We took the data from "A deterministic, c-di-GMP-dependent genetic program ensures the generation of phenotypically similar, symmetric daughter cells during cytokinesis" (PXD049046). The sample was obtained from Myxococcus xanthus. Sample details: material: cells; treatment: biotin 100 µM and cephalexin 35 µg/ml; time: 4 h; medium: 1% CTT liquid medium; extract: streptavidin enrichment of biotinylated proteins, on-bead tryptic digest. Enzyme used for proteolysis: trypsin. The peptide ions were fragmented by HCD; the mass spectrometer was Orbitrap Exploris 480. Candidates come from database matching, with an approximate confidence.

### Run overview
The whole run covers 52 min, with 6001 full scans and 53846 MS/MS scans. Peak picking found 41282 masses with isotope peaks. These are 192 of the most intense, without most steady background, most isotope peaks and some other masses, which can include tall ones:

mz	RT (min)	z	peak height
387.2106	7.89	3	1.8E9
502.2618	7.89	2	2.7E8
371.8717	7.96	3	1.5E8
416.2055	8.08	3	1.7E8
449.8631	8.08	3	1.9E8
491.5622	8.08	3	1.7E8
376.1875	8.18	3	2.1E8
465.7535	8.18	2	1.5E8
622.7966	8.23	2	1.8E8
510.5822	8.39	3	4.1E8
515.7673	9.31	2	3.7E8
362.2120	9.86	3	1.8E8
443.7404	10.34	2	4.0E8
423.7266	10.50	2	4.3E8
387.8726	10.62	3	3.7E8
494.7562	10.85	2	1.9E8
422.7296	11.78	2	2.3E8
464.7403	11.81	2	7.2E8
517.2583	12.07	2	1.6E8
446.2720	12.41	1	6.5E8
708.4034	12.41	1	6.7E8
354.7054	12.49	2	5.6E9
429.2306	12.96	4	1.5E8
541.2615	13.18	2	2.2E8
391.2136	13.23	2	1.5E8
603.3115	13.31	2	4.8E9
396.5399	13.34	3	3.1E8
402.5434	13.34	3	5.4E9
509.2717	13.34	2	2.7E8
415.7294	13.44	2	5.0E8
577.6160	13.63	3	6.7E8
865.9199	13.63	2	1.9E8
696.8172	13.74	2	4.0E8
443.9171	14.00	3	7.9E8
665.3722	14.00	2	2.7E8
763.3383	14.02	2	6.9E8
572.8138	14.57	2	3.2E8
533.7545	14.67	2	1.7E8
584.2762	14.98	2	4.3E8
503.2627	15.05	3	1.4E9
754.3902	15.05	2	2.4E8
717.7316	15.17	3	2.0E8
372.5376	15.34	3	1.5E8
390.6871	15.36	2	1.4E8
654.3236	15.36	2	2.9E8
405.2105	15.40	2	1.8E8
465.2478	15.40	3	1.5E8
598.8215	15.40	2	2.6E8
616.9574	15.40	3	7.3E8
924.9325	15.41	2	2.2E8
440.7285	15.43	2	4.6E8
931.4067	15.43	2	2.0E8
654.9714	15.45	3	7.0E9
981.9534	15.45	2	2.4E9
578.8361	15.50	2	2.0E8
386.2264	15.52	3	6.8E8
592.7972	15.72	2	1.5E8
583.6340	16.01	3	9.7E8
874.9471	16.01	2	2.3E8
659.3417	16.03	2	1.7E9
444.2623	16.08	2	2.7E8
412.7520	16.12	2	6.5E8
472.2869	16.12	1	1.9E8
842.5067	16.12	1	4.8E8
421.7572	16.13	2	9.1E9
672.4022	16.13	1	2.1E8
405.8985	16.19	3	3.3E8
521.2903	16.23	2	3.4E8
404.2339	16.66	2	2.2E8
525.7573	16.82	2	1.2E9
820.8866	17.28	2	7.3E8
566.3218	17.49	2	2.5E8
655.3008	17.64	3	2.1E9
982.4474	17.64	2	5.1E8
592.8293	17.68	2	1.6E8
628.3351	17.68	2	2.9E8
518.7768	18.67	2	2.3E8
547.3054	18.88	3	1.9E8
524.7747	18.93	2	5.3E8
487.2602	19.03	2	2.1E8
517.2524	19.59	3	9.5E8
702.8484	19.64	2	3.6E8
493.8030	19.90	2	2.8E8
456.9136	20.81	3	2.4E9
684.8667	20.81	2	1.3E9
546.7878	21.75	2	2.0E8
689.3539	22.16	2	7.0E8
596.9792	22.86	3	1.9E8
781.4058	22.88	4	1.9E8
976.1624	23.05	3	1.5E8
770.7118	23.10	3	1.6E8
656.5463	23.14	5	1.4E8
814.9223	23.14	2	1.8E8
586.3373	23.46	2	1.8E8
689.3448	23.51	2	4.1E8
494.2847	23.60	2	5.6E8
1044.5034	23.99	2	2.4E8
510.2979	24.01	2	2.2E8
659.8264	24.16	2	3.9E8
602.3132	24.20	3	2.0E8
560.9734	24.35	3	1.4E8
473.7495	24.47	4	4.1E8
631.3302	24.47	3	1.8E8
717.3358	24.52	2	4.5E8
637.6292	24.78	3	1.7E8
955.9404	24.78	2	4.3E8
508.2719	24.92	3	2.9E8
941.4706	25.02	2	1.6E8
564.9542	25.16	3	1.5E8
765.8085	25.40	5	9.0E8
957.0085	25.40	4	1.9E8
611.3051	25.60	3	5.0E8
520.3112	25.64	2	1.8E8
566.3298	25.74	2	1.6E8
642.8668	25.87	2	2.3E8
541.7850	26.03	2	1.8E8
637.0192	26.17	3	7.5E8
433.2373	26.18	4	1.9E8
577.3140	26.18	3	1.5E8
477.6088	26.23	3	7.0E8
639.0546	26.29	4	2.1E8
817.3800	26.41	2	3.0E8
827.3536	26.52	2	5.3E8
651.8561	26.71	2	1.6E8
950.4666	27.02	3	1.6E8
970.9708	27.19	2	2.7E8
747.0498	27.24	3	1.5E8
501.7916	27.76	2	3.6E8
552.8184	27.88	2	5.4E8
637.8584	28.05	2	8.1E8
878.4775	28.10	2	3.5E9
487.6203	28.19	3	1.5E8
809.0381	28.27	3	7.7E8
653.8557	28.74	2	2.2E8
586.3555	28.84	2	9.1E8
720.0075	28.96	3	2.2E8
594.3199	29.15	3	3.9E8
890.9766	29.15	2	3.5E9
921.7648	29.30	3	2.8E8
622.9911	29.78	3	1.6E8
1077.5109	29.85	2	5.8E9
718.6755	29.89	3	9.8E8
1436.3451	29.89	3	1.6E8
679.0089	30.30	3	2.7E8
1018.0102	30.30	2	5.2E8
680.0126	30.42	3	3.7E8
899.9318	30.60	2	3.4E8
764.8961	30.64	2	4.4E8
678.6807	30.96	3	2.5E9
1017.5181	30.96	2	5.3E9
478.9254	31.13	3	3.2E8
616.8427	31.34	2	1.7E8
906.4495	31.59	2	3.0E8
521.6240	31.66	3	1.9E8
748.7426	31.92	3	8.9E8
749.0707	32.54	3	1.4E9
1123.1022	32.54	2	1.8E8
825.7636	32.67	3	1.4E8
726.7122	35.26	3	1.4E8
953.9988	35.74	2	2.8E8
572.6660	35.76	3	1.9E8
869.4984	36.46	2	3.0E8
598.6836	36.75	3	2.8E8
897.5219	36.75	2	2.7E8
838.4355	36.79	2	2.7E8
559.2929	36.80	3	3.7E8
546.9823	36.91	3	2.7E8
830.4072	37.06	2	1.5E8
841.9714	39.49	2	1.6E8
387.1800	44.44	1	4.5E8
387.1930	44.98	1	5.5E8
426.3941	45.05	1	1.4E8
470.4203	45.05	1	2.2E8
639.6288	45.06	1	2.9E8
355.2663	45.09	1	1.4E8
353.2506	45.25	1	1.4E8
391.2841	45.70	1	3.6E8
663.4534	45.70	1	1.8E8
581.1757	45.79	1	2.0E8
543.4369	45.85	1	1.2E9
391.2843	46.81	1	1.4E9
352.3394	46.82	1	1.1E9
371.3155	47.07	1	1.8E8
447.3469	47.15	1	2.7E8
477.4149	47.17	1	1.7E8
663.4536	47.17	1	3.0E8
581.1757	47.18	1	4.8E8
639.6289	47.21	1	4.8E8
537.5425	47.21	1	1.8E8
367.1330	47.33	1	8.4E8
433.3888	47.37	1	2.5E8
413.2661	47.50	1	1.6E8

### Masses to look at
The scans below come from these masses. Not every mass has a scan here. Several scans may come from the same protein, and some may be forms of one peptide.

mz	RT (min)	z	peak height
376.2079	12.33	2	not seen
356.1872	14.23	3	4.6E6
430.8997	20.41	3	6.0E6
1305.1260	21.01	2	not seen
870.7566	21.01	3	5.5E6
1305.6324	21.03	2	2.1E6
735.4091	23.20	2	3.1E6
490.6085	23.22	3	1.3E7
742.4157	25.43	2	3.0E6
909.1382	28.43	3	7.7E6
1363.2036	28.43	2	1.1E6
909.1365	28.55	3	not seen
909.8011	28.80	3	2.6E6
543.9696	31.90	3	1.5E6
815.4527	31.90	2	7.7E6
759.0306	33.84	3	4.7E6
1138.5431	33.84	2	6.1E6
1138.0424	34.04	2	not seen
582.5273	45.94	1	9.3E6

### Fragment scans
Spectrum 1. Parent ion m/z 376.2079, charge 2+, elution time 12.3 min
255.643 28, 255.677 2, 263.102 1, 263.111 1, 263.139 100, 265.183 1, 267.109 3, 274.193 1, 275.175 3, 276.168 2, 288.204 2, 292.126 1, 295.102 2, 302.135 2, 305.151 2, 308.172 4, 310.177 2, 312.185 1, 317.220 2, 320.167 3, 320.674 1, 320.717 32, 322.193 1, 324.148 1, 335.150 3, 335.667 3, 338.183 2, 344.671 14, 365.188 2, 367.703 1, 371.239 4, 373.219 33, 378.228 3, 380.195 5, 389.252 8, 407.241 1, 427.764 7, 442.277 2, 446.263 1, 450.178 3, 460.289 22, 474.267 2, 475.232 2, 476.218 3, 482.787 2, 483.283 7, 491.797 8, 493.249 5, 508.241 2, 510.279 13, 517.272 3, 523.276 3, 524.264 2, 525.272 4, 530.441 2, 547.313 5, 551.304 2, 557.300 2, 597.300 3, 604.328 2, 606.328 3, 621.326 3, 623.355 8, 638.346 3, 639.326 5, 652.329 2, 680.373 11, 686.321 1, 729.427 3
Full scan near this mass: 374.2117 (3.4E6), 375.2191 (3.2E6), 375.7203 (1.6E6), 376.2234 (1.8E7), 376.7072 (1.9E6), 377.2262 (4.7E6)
Fragment assignments: y2 +LR (288.204), y3 +T (389.252), y4 +A (460.289), y5 +Y (623.355), y5++ (312.185), y6 +G (680.373), b3 +AGY (292.126), y3-H2O (371.239), y4-H2O (442.277), y5-NH3 (606.328)
Putative peptide: AGYATLR, probability 90%
From: Lipoprotein (MXAN_0522, Q1DEY2)

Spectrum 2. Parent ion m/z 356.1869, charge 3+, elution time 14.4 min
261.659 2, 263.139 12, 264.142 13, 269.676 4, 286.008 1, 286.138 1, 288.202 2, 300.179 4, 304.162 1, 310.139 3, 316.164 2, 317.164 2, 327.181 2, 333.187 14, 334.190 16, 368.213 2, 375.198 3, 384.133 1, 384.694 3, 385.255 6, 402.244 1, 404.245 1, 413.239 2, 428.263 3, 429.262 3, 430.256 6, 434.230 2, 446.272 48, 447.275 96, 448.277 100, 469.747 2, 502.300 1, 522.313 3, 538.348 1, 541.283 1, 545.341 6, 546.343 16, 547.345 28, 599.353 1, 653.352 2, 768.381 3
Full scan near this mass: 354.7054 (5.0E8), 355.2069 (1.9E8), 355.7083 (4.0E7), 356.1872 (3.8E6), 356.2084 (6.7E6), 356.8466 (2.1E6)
Fragment assignments: y2 +LR (288.202), y3 +P (385.255), y4 +H (522.313), y4++ (261.659), y5 +M (653.352), y5++ (327.181), y6 +D (768.381), y6++ (384.694), y7++ +V (434.230), y8++ +A (469.747)
Putative peptide: GAAVDMHPLR, probability 90%
From: Lipoprotein (MXAN_0522, Q1DEY2)

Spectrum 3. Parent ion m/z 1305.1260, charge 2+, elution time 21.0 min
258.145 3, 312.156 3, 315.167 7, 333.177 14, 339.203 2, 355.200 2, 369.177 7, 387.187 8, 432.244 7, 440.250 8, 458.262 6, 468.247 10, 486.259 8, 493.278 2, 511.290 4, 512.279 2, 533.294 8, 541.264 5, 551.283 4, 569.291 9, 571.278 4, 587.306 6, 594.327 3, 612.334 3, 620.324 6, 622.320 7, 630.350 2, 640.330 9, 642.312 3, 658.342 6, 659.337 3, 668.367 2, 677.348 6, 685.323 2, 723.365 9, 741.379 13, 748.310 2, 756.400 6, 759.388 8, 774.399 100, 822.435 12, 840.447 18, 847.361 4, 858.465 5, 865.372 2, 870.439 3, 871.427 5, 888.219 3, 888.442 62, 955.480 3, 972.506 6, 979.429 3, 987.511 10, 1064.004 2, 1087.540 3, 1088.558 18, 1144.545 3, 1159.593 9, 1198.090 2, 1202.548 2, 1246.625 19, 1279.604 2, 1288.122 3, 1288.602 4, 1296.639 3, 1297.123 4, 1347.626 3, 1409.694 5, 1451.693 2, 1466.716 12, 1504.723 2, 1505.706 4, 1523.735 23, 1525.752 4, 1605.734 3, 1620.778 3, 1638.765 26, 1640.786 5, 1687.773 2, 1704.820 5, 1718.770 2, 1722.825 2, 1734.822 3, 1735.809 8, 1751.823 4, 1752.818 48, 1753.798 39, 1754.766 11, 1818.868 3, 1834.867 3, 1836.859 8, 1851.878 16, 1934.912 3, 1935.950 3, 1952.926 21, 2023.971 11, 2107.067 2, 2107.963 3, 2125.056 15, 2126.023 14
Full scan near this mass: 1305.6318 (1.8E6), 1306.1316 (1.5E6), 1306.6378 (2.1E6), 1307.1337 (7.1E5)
Fragment assignments: y3 +EGK (333.177), y4 +V (432.244), y5 +T (533.294), y6 +S (620.324), y7 +G (677.348), y8 +P (774.399), y9 +N (888.442), y10 +V (987.511), y11 +T (1088.558), y12 +A (1159.593), y13 +S (1246.625), y14 +Y (1409.694), y15 +G (1466.716), y16 +G (1523.735), y18 +NN (1751.823), b4 (387.187), b5 +V (486.259), b6 +T (587.306), b7 +A (658.342), b8 +T (759.388), b9 +V (858.465), b10 +N (972.506), y3-H2O (315.167), y7-H2O (659.337), y9-H2O (870.439), y20-NH3 (1934.912), b3-H2O (312.156), b4-H2O (369.177), b5-H2O (468.247), b6-H2O (569.291), b7-H2O (640.330), b8-H2O (741.379), b9-H2O (840.447), b10-NH3 (955.480), b17-NH3 (1605.734), b18-NH3 (1704.820), b19-NH3 (1818.868), a5 (458.262), a7 (630.350), p-NH3++ (1296.639), internal SLG (258.145)
Putative peptide: ESLGVTATVNNGGYSATVNPGSTVEGK, probability 90%
From: Lipoprotein (MXAN_0522, Q1DEY2)

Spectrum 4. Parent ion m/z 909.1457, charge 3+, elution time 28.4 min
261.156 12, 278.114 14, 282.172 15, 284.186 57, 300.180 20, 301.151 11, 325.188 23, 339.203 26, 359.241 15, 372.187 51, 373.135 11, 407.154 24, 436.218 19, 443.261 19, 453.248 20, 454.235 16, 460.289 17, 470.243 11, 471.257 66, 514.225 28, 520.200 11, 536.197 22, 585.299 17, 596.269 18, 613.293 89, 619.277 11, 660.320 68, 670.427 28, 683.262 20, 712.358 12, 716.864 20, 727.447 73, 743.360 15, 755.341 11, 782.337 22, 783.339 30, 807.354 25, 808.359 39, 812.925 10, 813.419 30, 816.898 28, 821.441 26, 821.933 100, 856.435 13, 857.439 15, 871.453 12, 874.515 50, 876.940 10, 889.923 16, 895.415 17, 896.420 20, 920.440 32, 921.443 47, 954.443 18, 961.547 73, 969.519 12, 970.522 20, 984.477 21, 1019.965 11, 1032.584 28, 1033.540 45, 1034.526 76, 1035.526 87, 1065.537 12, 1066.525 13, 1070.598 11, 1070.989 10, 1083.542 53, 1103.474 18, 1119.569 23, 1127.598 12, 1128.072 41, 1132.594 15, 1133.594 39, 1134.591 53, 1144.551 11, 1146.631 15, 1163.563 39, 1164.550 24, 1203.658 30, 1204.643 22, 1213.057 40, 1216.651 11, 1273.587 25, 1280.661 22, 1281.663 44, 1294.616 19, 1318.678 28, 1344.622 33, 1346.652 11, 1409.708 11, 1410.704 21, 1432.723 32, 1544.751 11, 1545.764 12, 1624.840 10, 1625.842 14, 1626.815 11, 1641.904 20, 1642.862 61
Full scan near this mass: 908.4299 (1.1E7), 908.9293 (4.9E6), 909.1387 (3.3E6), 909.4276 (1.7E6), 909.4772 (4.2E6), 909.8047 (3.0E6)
Fragment assignments: y3 +LAR (359.241), y4 +T (460.289), y6 +PI (670.427), y7 +G (727.447), y8 +F (874.515), y9 +S (961.547), y10 +A (1032.584), y11 +N (1146.631), y12 +G (1203.658), y13 +N(+0.98) (1318.678), y14 +N (1432.723), y14++ (716.864), y16 +PI (1642.862), y16++ (821.933), y23++ (1128.072), b4 (372.187), b5 +V (471.257), b9 (813.419), b11 +GN (984.477), b12 +V (1083.542), y4-NH3 (443.261), y16-H2O (1624.840), y16-NH3 (1625.842), y16-H2O++ (812.925), y23-NH3++ (1119.569), b5-H2O (453.248), b5-NH3 (454.235), b12-H2O (1065.537), b12-NH3 (1066.525), b13-NH3 (1163.563), internal TAQ (301.151), internal QVP (325.188), internal PSSAGN (514.225)
Putative peptide: ATAQVPSSAGNVPINN(+0.98)GNASFGPITLAR, probability 85%; another sequence or form, probability 15%
From: Lipoprotein (MXAN_0522, Q1DEY2)

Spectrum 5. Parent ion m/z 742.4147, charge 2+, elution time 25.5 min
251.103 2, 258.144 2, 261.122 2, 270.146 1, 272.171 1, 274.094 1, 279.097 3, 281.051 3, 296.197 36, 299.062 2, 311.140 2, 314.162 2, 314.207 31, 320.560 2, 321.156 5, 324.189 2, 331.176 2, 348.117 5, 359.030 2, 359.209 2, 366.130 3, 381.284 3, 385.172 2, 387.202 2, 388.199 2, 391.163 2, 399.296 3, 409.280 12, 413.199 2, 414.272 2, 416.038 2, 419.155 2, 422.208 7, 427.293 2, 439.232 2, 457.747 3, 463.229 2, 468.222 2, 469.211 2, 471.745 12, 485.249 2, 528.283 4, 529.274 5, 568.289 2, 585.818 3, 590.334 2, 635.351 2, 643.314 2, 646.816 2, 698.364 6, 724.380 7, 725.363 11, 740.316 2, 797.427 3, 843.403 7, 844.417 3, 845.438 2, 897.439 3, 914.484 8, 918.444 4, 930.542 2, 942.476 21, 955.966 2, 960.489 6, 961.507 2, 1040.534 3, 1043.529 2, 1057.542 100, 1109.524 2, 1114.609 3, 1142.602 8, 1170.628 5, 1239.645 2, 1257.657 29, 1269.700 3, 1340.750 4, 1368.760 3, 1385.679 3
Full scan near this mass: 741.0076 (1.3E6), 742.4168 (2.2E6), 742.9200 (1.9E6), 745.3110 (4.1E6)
Fragment assignments: y7 (797.427), y8 +Y (960.489), y9 +P (1057.542), y9++ (529.274), y10 +L (1170.628), y10++ (585.818), y11 +S (1257.657), b3 +LIS (314.207), b4 +L (427.293), b8 (930.542), b11 +PQN (1269.700), b11++ (635.351), b12 +V (1368.760), y4-H2O (439.232), y8-H2O (942.476), y8-H2O++ (471.745), y11-H2O (1239.645), b3-H2O (296.197), b4-H2O (409.280), a4 (399.296), internal YS (251.103), internal PY (261.122)
Putative peptide: LISLPYSRPQNVP, probability 99%
From: Lipoprotein (MXAN_0522, Q1DEY2)

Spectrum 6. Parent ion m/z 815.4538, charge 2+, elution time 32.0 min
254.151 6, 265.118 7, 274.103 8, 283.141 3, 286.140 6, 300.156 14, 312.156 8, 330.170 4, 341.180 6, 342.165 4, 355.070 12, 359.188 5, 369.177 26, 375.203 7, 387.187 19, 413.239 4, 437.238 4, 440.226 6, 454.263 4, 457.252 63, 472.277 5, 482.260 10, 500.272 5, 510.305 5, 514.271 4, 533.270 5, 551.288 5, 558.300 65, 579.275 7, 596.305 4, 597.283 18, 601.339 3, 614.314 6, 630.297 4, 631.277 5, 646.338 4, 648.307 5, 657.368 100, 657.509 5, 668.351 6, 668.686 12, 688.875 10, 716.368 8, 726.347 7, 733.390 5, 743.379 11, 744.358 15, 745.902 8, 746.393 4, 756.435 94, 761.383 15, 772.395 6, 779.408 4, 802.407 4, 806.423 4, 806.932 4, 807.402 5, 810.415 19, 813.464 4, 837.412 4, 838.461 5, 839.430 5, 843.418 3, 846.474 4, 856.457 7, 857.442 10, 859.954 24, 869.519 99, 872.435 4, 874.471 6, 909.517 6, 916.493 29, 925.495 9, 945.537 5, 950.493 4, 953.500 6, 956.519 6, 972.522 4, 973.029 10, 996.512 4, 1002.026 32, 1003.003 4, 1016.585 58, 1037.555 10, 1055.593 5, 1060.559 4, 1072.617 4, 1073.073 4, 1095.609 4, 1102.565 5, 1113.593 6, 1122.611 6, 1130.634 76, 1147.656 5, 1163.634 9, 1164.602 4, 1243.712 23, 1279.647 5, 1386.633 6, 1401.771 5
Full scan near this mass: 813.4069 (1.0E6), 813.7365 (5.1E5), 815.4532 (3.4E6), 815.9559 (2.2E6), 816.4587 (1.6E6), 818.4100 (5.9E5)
Fragment assignments: y4 (457.252), y5 +T (558.300), y6 +V (657.368), y7 +V (756.435), y8 +L (869.519), y9 +F (1016.585), y10 +N (1130.634), y11 +L (1243.712), b3 +LDG (286.140), b4 +T (387.187), b5 +L (500.272), b6 +N (614.314), b7 +F (761.383), b8 +L (874.471), y4-NH3 (440.226), b4-H2O (369.177), b5-H2O (482.260), b6-H2O (596.305), b6-NH3 (597.283), b7-H2O (743.379), b7-NH3 (744.358), b8-H2O (856.457), b8-NH3 (857.442), a5 (472.277), a7 (733.390), a8 (846.474), p-NH3++ (806.932), internal DGT (274.103), internal PQG (283.141), internal LNF (375.203)
Putative peptide: LDGTLNFLVVTPQGR, probability 99%
From: Lipoprotein (MXAN_0522, Q1DEY2)

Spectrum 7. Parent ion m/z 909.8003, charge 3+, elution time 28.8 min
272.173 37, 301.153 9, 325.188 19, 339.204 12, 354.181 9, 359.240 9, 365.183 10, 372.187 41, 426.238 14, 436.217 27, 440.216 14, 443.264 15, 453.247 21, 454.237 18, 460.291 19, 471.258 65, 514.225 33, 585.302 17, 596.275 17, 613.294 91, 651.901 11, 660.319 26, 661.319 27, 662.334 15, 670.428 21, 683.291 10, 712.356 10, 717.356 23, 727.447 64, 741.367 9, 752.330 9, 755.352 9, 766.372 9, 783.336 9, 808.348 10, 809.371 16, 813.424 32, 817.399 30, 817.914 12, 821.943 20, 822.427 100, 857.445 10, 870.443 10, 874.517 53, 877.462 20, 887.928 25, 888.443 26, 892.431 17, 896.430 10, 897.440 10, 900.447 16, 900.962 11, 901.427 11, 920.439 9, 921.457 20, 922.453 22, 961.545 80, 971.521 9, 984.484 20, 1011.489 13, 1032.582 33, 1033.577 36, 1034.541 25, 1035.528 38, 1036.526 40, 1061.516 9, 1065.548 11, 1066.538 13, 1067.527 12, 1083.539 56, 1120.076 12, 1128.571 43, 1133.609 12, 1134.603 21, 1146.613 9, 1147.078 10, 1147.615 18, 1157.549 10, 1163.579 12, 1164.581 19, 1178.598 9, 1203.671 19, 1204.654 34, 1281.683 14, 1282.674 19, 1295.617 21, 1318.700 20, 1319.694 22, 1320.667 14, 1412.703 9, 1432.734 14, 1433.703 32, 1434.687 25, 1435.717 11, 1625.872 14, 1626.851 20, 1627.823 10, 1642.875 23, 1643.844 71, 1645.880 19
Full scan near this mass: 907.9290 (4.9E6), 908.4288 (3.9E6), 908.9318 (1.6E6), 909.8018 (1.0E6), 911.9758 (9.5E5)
Fragment assignments: y3 +LAR (359.240), y4 +T (460.291), y6 +PI (670.428), y7 +G (727.447), y8 +F (874.517), y9 +S (961.545), y10 +A (1032.582), y11 +N (1146.613), y12 +G (1203.671), y13 +N(+0.98) (1318.700), y14 +N (1432.734), y16 +PI (1642.875), y16++ (821.943), b4 (372.187), b5 +V (471.258), b9 (813.424), b10 +G (870.443), b11 +N (984.484), b12 +V (1083.539), y4-NH3 (443.264), b4-H2O (354.181), b5-H2O (453.247), b5-NH3 (454.237), b12-H2O (1065.548), b13-NH3 (1163.579), internal TAQ (301.153), internal QVP (325.188), internal PINN(+0.98) (440.216), internal PSSAGN (514.225), y10 M+1 (1033.577), y11 M+1 (1147.615), b13-NH3 M+1 (1164.581), y13 M+1 (1319.694)
Putative peptide: ATAQVPSSAGNVPINN(+0.98)GNASFGPITLAR with an M+2 precursor, probability 40%; ATAQVPSSAGNVPINNGN(+0.98)ASFGPITLAR with an M+2 precursor, probability 35%; ATAQVPSSAGNVPIN(+0.98)NGNASFGPITLAR with an M+2 precursor, probability 10%
From: Lipoprotein (MXAN_0522, Q1DEY2)

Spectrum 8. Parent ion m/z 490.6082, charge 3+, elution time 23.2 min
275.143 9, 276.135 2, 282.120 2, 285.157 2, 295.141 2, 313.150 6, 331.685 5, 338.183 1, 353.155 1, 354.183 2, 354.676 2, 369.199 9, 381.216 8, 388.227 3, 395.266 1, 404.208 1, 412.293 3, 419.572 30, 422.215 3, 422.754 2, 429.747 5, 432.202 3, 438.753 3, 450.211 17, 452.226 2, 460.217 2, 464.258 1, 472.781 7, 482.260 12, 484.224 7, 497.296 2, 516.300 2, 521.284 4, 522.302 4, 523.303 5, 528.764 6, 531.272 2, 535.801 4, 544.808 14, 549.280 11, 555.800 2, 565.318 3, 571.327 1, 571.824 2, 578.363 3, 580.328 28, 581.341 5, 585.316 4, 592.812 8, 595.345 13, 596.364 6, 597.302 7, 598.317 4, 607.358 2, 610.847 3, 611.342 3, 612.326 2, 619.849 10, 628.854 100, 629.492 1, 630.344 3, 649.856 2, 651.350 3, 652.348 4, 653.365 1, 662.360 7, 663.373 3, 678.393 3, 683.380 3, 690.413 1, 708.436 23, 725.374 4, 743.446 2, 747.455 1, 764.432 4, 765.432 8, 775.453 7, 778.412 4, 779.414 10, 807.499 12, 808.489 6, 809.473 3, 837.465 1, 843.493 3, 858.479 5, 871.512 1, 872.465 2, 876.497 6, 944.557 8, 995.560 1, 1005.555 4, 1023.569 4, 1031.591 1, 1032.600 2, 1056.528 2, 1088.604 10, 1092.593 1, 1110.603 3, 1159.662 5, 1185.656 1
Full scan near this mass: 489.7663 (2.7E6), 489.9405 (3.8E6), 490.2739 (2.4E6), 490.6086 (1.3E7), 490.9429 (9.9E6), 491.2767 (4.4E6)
Fragment assignments: y3 +FSK (381.216), y4 +T (482.260), y5 +L (595.345), y6 +L (708.436), y7 +V (807.499), y8 +H (944.557), y8++ (472.781), y9 +S (1031.591), y9++ (516.300), y10 +G (1088.604), y10++ (544.808), y11 +A (1159.662), y11++ (580.328), y12++ +P (628.854), y12+++ (419.572), y13++ +V (678.393), b13++ (662.360), y4-H2O (464.258), y6-H2O (690.413), y10-H2O++ (535.801), y11-H2O++ (571.327), y11-NH3++ (571.824), y12-H2O++ (619.849), internal GSH (282.120), internal PAGS (313.150), internal AGSH (353.155), internal PAGSH (450.211), internal PAGSHV (549.280), y9 M+1 (1032.600)
Putative peptide: NVPAGSHVLLTFSK, probability 99%
From: Lipoprotein (MXAN_0522, Q1DEY2)
Probably mixed in: KVALPSFQLDGHR (3+, m/z 489.94): y3 (369.199), b4 (412.293), y4 (484.224), y6 (725.374), b7 (743.446), y9 (1056.528)

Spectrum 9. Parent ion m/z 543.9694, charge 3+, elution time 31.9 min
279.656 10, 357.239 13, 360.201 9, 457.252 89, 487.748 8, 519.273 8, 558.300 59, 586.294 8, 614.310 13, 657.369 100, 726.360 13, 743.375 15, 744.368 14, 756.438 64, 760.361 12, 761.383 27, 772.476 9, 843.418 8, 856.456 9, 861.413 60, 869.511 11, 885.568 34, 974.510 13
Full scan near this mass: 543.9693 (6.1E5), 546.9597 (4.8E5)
The same neutral mass as scan 6, in a different charge state and at about the same time. The peaks in common include scan 6's b6, b7, y4, y5, y6 and y7.
Fragment assignments: y3 +QGR (360.201), y4 +P (457.252), y5 +T (558.300), y5++ (279.656), y6 +V (657.369), y7 +V (756.438), b6 (614.310), b7 +F (761.383), b7-H2O (743.375), b8-H2O (856.456)
Putative peptide: LDGTLNFLVVTPQGR, probability 99%
From: Lipoprotein (MXAN_0522, Q1DEY2)

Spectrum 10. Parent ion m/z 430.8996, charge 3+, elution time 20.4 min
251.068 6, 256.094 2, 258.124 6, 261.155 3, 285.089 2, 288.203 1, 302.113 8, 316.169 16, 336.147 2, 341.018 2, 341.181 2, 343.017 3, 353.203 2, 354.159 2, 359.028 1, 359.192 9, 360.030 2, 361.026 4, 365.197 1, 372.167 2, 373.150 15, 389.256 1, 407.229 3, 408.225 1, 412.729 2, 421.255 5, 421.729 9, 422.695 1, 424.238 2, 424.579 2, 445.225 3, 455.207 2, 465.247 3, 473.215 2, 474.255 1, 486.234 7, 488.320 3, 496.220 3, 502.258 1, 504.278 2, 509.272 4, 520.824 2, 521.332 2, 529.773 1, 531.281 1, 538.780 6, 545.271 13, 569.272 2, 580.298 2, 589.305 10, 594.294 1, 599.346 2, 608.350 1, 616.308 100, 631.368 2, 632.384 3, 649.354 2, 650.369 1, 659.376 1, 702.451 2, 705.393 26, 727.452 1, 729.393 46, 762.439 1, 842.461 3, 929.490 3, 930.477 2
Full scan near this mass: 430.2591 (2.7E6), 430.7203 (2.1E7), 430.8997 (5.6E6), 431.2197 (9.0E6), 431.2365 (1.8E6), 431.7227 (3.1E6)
Fragment assignments: y3 +GGK (261.155), y4 +F (408.225), y5 +T (509.272), y6 +V (608.350), y7 +P (705.393), y7++ (353.203), y8 +H (842.461), y8++ (421.729), y9 +S (929.490), y9++ (465.247), y10++ +F (538.780), y11++ +T (589.305), y8-H2O++ (412.729), y10-H2O++ (529.773), y11-H2O++ (580.298)
Putative peptide: ITFSHPVTFGGK, probability 99%
From: DUF2911 domain-containing protein (BHS09_31135, A0AAE6G526)
Probably mixed in: MLAWDPK (2+, m/z 430.72): b3 (316.169), y3 (359.192), y4 (545.271), y5 (616.308), y6 (729.393)

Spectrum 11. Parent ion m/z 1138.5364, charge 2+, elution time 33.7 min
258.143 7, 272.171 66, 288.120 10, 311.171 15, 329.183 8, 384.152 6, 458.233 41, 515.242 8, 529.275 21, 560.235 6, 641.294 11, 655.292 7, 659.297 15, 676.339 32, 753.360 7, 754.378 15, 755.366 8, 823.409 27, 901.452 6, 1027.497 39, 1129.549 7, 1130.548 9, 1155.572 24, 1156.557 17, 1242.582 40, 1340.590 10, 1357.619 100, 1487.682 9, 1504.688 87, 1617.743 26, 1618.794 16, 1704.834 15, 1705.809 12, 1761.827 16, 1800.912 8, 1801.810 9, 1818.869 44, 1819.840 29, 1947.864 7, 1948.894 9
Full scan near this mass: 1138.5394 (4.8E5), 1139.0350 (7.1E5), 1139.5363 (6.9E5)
Fragment assignments: y2 +PR (272.171), y5 +AGE (529.275), y6 +F (676.339), y7 +F (823.409), y9 +GF (1027.497), y10 +Q (1155.572), y11 +S (1242.582), y12 +N(+0.98) (1357.619), y13 +F (1504.688), y14 +L (1617.743), y15 +S (1704.834), y16 +G (1761.827), y18 +EG (1947.864), b3 +AVS (258.143), b4 +A (329.183), b5 +E (458.233), b6 +G (515.242), b8 +GS (659.297), b18 (1818.869), y12-NH3 (1340.590), y13-NH3 (1487.682), b4-H2O (311.171), b8-H2O (641.294), b9-H2O (754.378), b10-H2O (901.452), b18-NH3 (1801.810), p-H2O++ (1129.549), internal SAE (288.120)
Putative peptide: AVSAEGGSLFN(+0.98)SQGFFFAGEPR, probability 98%
From: Lipoprotein (MXAN_0522, Q1DEY2)

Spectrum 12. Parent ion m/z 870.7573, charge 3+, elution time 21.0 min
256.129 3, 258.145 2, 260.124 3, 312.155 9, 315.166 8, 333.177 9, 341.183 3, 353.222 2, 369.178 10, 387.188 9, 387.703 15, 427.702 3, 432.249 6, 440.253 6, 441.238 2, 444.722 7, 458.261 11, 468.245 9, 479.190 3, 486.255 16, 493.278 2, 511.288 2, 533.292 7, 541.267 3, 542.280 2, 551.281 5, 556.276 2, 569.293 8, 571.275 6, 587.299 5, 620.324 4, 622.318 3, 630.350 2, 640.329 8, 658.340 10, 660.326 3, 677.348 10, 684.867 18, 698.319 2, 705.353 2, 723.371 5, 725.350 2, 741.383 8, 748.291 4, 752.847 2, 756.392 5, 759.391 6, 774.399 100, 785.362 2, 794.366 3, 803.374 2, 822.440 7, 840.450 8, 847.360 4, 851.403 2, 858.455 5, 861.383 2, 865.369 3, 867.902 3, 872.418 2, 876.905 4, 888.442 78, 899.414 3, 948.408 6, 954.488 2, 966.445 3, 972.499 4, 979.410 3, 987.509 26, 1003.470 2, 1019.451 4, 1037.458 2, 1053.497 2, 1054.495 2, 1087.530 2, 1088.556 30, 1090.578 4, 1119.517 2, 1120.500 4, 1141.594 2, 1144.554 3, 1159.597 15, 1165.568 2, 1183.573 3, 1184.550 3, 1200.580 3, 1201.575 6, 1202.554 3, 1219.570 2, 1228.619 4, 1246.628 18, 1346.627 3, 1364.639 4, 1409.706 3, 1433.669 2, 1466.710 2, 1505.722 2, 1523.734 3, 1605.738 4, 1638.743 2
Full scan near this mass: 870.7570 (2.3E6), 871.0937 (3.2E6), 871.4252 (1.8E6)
Relative to scan 3, this peptide measures about 1.01 Da heavier. The peaks in common include that scan's y9, y10, y11, y12, y13, y14, y15 and y16.
Fragment assignments: y3 +EGK (333.177), y4 +V (432.249), y5 +T (533.292), y6 +S (620.324), y7 +G (677.348), y8 +P (774.399), y8++ (387.703), y9 +N (888.442), y9++ (444.722), y10 +V (987.509), y11 +T (1088.556), y12 +A (1159.597), y13 +S (1246.628), y14 +Y (1409.706), y14++ (705.353), y15 +G (1466.710), y16 +G (1523.734), y17 +N(+0.98) (1638.743), y18++ +N (876.905), b4 (387.188), b5 +V (486.255), b6 +T (587.299), b7 +A (658.340), b8 +T (759.391), b9 +V (858.455), b10 +N (972.499), b11 +N(+0.98) (1087.530), b12 +G (1144.554), b13 +G (1201.575), b14 +Y (1364.639), y3-H2O (315.166), y5-H2O++ (258.145), y7-NH3 (660.326), y8-H2O (756.392), y12-H2O (1141.594), y13-H2O (1228.619), y15-NH3++ (725.350), y16-H2O (1505.722), y18-H2O++ (867.902), y21-H2O++ (1003.470), y22-NH3++ (1054.495), b3-H2O (312.155), b4-H2O (369.178), b5-H2O (468.245), b6-H2O (569.293), b7-H2O (640.329), b8-H2O (741.383), b9-H2O (840.450), b10-H2O (954.488), b13-H2O (1183.573), b13-NH3 (1184.550), b14-H2O (1346.627), b15-H2O (1433.669), b17-H2O (1605.738), a5 (458.261), a7 (630.350), internal SAT (260.124), internal PGSTVE (571.275)
Putative peptide: ESLGVTATVNN(+0.98)GGYSATVNPGSTVEGK, probability 99%
From: Lipoprotein (MXAN_0522, Q1DEY2)

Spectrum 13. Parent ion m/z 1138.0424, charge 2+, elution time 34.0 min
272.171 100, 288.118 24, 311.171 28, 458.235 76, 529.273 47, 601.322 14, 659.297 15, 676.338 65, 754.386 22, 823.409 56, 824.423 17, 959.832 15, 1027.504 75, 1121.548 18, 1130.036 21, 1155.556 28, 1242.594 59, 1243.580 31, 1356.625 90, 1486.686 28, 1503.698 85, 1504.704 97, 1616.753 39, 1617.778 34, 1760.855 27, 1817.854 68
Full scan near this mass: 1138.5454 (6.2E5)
Compared with scan 11, the neutral mass is about 0.99 Da lighter. Recurring here: that scan's b8, y2, y5, y6, y7, y9, y10 and y11. Moved by the same mass: that scan's b18 to 1817.854, y12 to 1356.625, y13 to 1503.698, y16 to 1760.855.
Fragment assignments: y2 +PR (272.171), y4 +GE (458.235), y5 +A (529.273), y6 +F (676.338), y7 +F (823.409), y9 +GF (1027.504), y10 +Q (1155.556), y11 +S (1242.594), y12 +N (1356.625), y13 +F (1503.698), y16 +GSL (1760.855), b8 (659.297), b18 (1817.854), y13-NH3 (1486.686), b4-H2O (311.171), b9-H2O (754.386), internal SAE (288.118), y13 M+1 (1504.704)
Putative peptide: AVSAEGGSLFNSQGFFFAGEPR, probability 99%
From: Lipoprotein (MXAN_0522, Q1DEY2)

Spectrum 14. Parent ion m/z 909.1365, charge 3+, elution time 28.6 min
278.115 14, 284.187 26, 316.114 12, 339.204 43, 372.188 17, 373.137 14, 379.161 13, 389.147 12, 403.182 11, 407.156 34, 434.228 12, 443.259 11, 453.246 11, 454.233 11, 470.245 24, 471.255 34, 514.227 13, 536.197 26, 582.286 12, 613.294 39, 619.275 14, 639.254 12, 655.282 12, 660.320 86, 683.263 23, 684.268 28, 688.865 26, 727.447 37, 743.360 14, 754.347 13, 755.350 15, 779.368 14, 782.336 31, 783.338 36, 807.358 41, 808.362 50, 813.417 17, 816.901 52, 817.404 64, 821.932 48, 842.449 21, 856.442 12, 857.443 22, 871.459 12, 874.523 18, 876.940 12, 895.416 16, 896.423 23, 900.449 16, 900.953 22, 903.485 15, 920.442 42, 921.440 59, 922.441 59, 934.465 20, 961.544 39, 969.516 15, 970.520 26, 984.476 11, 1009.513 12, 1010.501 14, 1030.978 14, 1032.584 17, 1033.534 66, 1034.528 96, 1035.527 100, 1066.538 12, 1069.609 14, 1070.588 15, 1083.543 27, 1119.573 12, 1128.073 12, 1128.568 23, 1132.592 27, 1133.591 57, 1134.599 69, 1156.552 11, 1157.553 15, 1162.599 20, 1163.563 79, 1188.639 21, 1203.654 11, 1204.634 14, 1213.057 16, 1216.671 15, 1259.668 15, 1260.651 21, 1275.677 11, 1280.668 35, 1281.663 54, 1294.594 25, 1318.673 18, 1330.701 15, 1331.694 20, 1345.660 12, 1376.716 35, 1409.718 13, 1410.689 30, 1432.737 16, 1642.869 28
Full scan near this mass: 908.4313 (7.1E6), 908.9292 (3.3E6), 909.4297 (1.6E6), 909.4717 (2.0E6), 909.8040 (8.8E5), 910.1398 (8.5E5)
Same precursor as scan 4 and at about the same time. Recurring here: that scan's y9, y10, y12, y13, y14, y16, y16++ and y23++.
Fragment assignments: y7 (727.447), y8 +F (874.523), y9 +S (961.544), y10 +A (1032.584), y12 +GN (1203.654), y13 +N(+0.98) (1318.673), y14 +N (1432.737), y16 +PI (1642.869), y16++ (821.932), y17++ +V (871.459), y23++ (1128.073), b4 (372.188), b5 +V (471.255), b9 (813.417), b11 +GN (984.476), b12 +V (1083.543), y4-NH3 (443.259), y23-NH3++ (1119.573), b5-H2O (453.246), b5-NH3 (454.233), b13-H2O (1162.599), b13-NH3 (1163.563), b14-H2O (1275.677), y23++ M+1 (1128.568)
Putative peptide: ATAQVPSSAGNVPINN(+0.98)GNASFGPITLAR, probability 60%; ATAQVPSSAGNVPINNGN(+0.98)ASFGPITLAR, probability 25%
Too few site-determining ions to place the modification firmly.
From: Lipoprotein (MXAN_0522, Q1DEY2)

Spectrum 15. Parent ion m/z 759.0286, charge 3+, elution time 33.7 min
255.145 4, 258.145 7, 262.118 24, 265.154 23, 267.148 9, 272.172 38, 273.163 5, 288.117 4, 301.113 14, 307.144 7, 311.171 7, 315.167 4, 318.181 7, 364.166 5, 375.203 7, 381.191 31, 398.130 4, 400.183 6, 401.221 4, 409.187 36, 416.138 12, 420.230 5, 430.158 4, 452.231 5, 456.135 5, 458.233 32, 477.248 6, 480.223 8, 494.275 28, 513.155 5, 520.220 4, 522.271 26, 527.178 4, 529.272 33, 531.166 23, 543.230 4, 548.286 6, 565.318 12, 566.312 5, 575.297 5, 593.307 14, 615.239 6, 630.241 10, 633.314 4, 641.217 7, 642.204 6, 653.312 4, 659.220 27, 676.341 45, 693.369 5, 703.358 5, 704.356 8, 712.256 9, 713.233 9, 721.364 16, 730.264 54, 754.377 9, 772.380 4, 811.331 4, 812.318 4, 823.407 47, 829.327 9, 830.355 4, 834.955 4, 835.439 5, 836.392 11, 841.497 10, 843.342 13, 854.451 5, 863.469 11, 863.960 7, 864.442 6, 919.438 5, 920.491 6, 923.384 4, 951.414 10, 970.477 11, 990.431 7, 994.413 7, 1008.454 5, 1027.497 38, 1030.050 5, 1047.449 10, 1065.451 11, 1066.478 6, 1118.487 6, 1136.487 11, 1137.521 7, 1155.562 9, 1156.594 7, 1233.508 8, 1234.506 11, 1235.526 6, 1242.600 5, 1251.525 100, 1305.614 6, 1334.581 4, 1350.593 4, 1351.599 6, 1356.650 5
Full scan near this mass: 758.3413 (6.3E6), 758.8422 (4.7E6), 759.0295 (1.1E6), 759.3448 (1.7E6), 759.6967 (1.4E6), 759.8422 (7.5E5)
Same neutral mass as scan 13, in a different charge state and at about the same time. The peaks in common include scan 13's y2, y5, y6, y7, y9, y10, y11 and y12.
Fragment assignments: y2 +PR (272.172), y3 +E (401.221), y5 +AG (529.272), y6 +F (676.341), y7 +F (823.407), y8 +F (970.477), y9 +G (1027.497), y10 +Q (1155.562), y11 +S (1242.600), y12 +N (1356.650), b3 +AVS (258.145), b5 +AE (458.233), b9 (772.380), b10 +F (919.438), b14 (1305.614), y2-NH3 (255.145), b4-H2O (311.171), b9-H2O (754.377), internal SAE (288.117), internal GGSL (315.167), internal LFN (375.203), internal QGFF (480.223)
Putative peptide: AVSAEGGSLFNSQGFFFAGEPR, probability 99%
From: Lipoprotein (MXAN_0522, Q1DEY2)

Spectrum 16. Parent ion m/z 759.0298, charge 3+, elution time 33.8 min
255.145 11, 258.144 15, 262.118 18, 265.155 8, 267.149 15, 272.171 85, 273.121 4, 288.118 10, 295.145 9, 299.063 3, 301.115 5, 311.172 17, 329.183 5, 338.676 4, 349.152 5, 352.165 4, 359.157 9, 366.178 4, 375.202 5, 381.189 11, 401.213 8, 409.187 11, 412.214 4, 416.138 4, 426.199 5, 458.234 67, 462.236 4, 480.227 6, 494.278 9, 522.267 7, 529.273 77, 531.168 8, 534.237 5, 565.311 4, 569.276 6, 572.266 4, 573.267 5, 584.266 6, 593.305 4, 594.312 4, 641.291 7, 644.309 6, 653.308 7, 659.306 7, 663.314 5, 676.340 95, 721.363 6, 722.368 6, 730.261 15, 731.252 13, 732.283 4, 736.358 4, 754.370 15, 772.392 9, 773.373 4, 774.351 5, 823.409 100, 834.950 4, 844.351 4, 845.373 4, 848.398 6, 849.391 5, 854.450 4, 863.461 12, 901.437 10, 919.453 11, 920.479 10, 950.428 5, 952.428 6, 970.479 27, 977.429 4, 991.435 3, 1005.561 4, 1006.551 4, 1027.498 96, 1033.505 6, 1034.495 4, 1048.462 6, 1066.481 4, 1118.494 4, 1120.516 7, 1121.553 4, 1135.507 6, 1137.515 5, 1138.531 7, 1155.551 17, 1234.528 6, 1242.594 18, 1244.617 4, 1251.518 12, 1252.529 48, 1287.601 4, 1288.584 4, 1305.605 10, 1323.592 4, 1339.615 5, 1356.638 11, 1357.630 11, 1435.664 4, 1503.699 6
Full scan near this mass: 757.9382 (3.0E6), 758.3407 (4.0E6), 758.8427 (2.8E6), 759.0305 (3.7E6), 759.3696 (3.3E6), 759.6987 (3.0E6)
Same neutral mass as scan 13, in a different charge state and at about the same time. The peaks in common include scan 13's y5, y6, y7, y9, y10, y11, y12 and y13.
Fragment assignments: y2 +PR (272.171), y3 +E (401.213), y4 +G (458.234), y5 +A (529.273), y6 +F (676.340), y6++ (338.676), y7 +F (823.409), y7++ (412.214), y8 +F (970.479), y9 +G (1027.498), y10 +Q (1155.551), y11 +S (1242.594), y12 +N (1356.638), y13 +F (1503.699), b3 +AVS (258.144), b4 +A (329.183), b7 +EGG (572.266), b8 +S (659.306), b9 +L (772.392), b10 +F (919.453), b11 +N (1033.505), b12 +S (1120.516), b14 +QG (1305.605), y2-NH3 (255.145), y10-NH3 (1138.531), y10-H2O++ (569.276), y12-NH3 (1339.615), b4-H2O (311.172), b8-H2O (641.291), b9-H2O (754.370), b10-H2O (901.437), b14-H2O (1287.601), b14-NH3 (1288.584), b15-NH3 (1435.664), internal FN (262.118), internal FF-CO (267.149), internal SQG (273.121), internal SAE (288.118), internal FF (295.145), internal FNS (349.152), internal GFF (352.165), internal LFN (375.202), internal SLFN (462.236), internal QGFF (480.227), y12 M+1 (1357.630)
Putative peptide: AVSAEGGSLFNSQGFFFAGEPR, probability 99%
From: Lipoprotein (MXAN_0522, Q1DEY2)

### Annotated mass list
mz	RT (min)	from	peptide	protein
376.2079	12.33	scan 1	AGYATLR	Lipoprotein (Q1DEY2)
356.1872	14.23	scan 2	GAAVDMHPLR	Lipoprotein (Q1DEY2)
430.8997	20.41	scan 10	ITFSHPVTFGGK	DUF2911 domain-containing protein (A0AAE6G526)
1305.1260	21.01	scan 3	ESLGVTATVNNGGYSATVNPGSTVEGK	Lipoprotein (Q1DEY2)
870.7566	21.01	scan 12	ESLGVTATVNN(+0.98)GGYSATVNPGSTVEGK	Lipoprotein (Q1DEY2)
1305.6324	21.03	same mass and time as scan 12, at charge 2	ESLGVTATVNN(+0.98)GGYSATVNPGSTVEGK	Lipoprotein (Q1DEY2)
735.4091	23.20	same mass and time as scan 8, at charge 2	NVPAGSHVLLTFSK	Lipoprotein (Q1DEY2)
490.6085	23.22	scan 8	NVPAGSHVLLTFSK	Lipoprotein (Q1DEY2)
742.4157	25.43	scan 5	LISLPYSRPQNVP	Lipoprotein (Q1DEY2)
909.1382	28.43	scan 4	ATAQVPSSAGNVPINN(+0.98)GNASFGPITLAR	Lipoprotein (Q1DEY2)
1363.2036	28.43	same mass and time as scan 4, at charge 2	ATAQVPSSAGNVPINN(+0.98)GNASFGPITLAR	Lipoprotein (Q1DEY2)
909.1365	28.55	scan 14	ATAQVPSSAGNVPINN(+0.98)GNASFGPITLAR (site uncertain)	Lipoprotein (Q1DEY2)
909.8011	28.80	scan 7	ATAQVPSSAGNVPINN(+0.98)GNASFGPITLAR with an M+2 precursor (uncertain)	Lipoprotein (Q1DEY2)
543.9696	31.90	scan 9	LDGTLNFLVVTPQGR	Lipoprotein (Q1DEY2)
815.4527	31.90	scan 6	LDGTLNFLVVTPQGR	Lipoprotein (Q1DEY2)
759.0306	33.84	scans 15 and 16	AVSAEGGSLFNSQGFFFAGEPR	Lipoprotein (Q1DEY2)
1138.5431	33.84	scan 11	AVSAEGGSLFN(+0.98)SQGFFFAGEPR	Lipoprotein (Q1DEY2)
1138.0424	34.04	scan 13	AVSAEGGSLFNSQGFFFAGEPR	Lipoprotein (Q1DEY2)
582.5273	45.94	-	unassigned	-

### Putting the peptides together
- Scans 1, 2, 3, 4, 5, 6, 7, 8, 9, 11, 12, 13, 14, 15 and 16: 8 peptides of Lipoprotein (MXAN_0522, Q1DEY2). These scans cover residues 94-157, 257-269, 282-291, 324-350 and 358-379 of its 548 residues.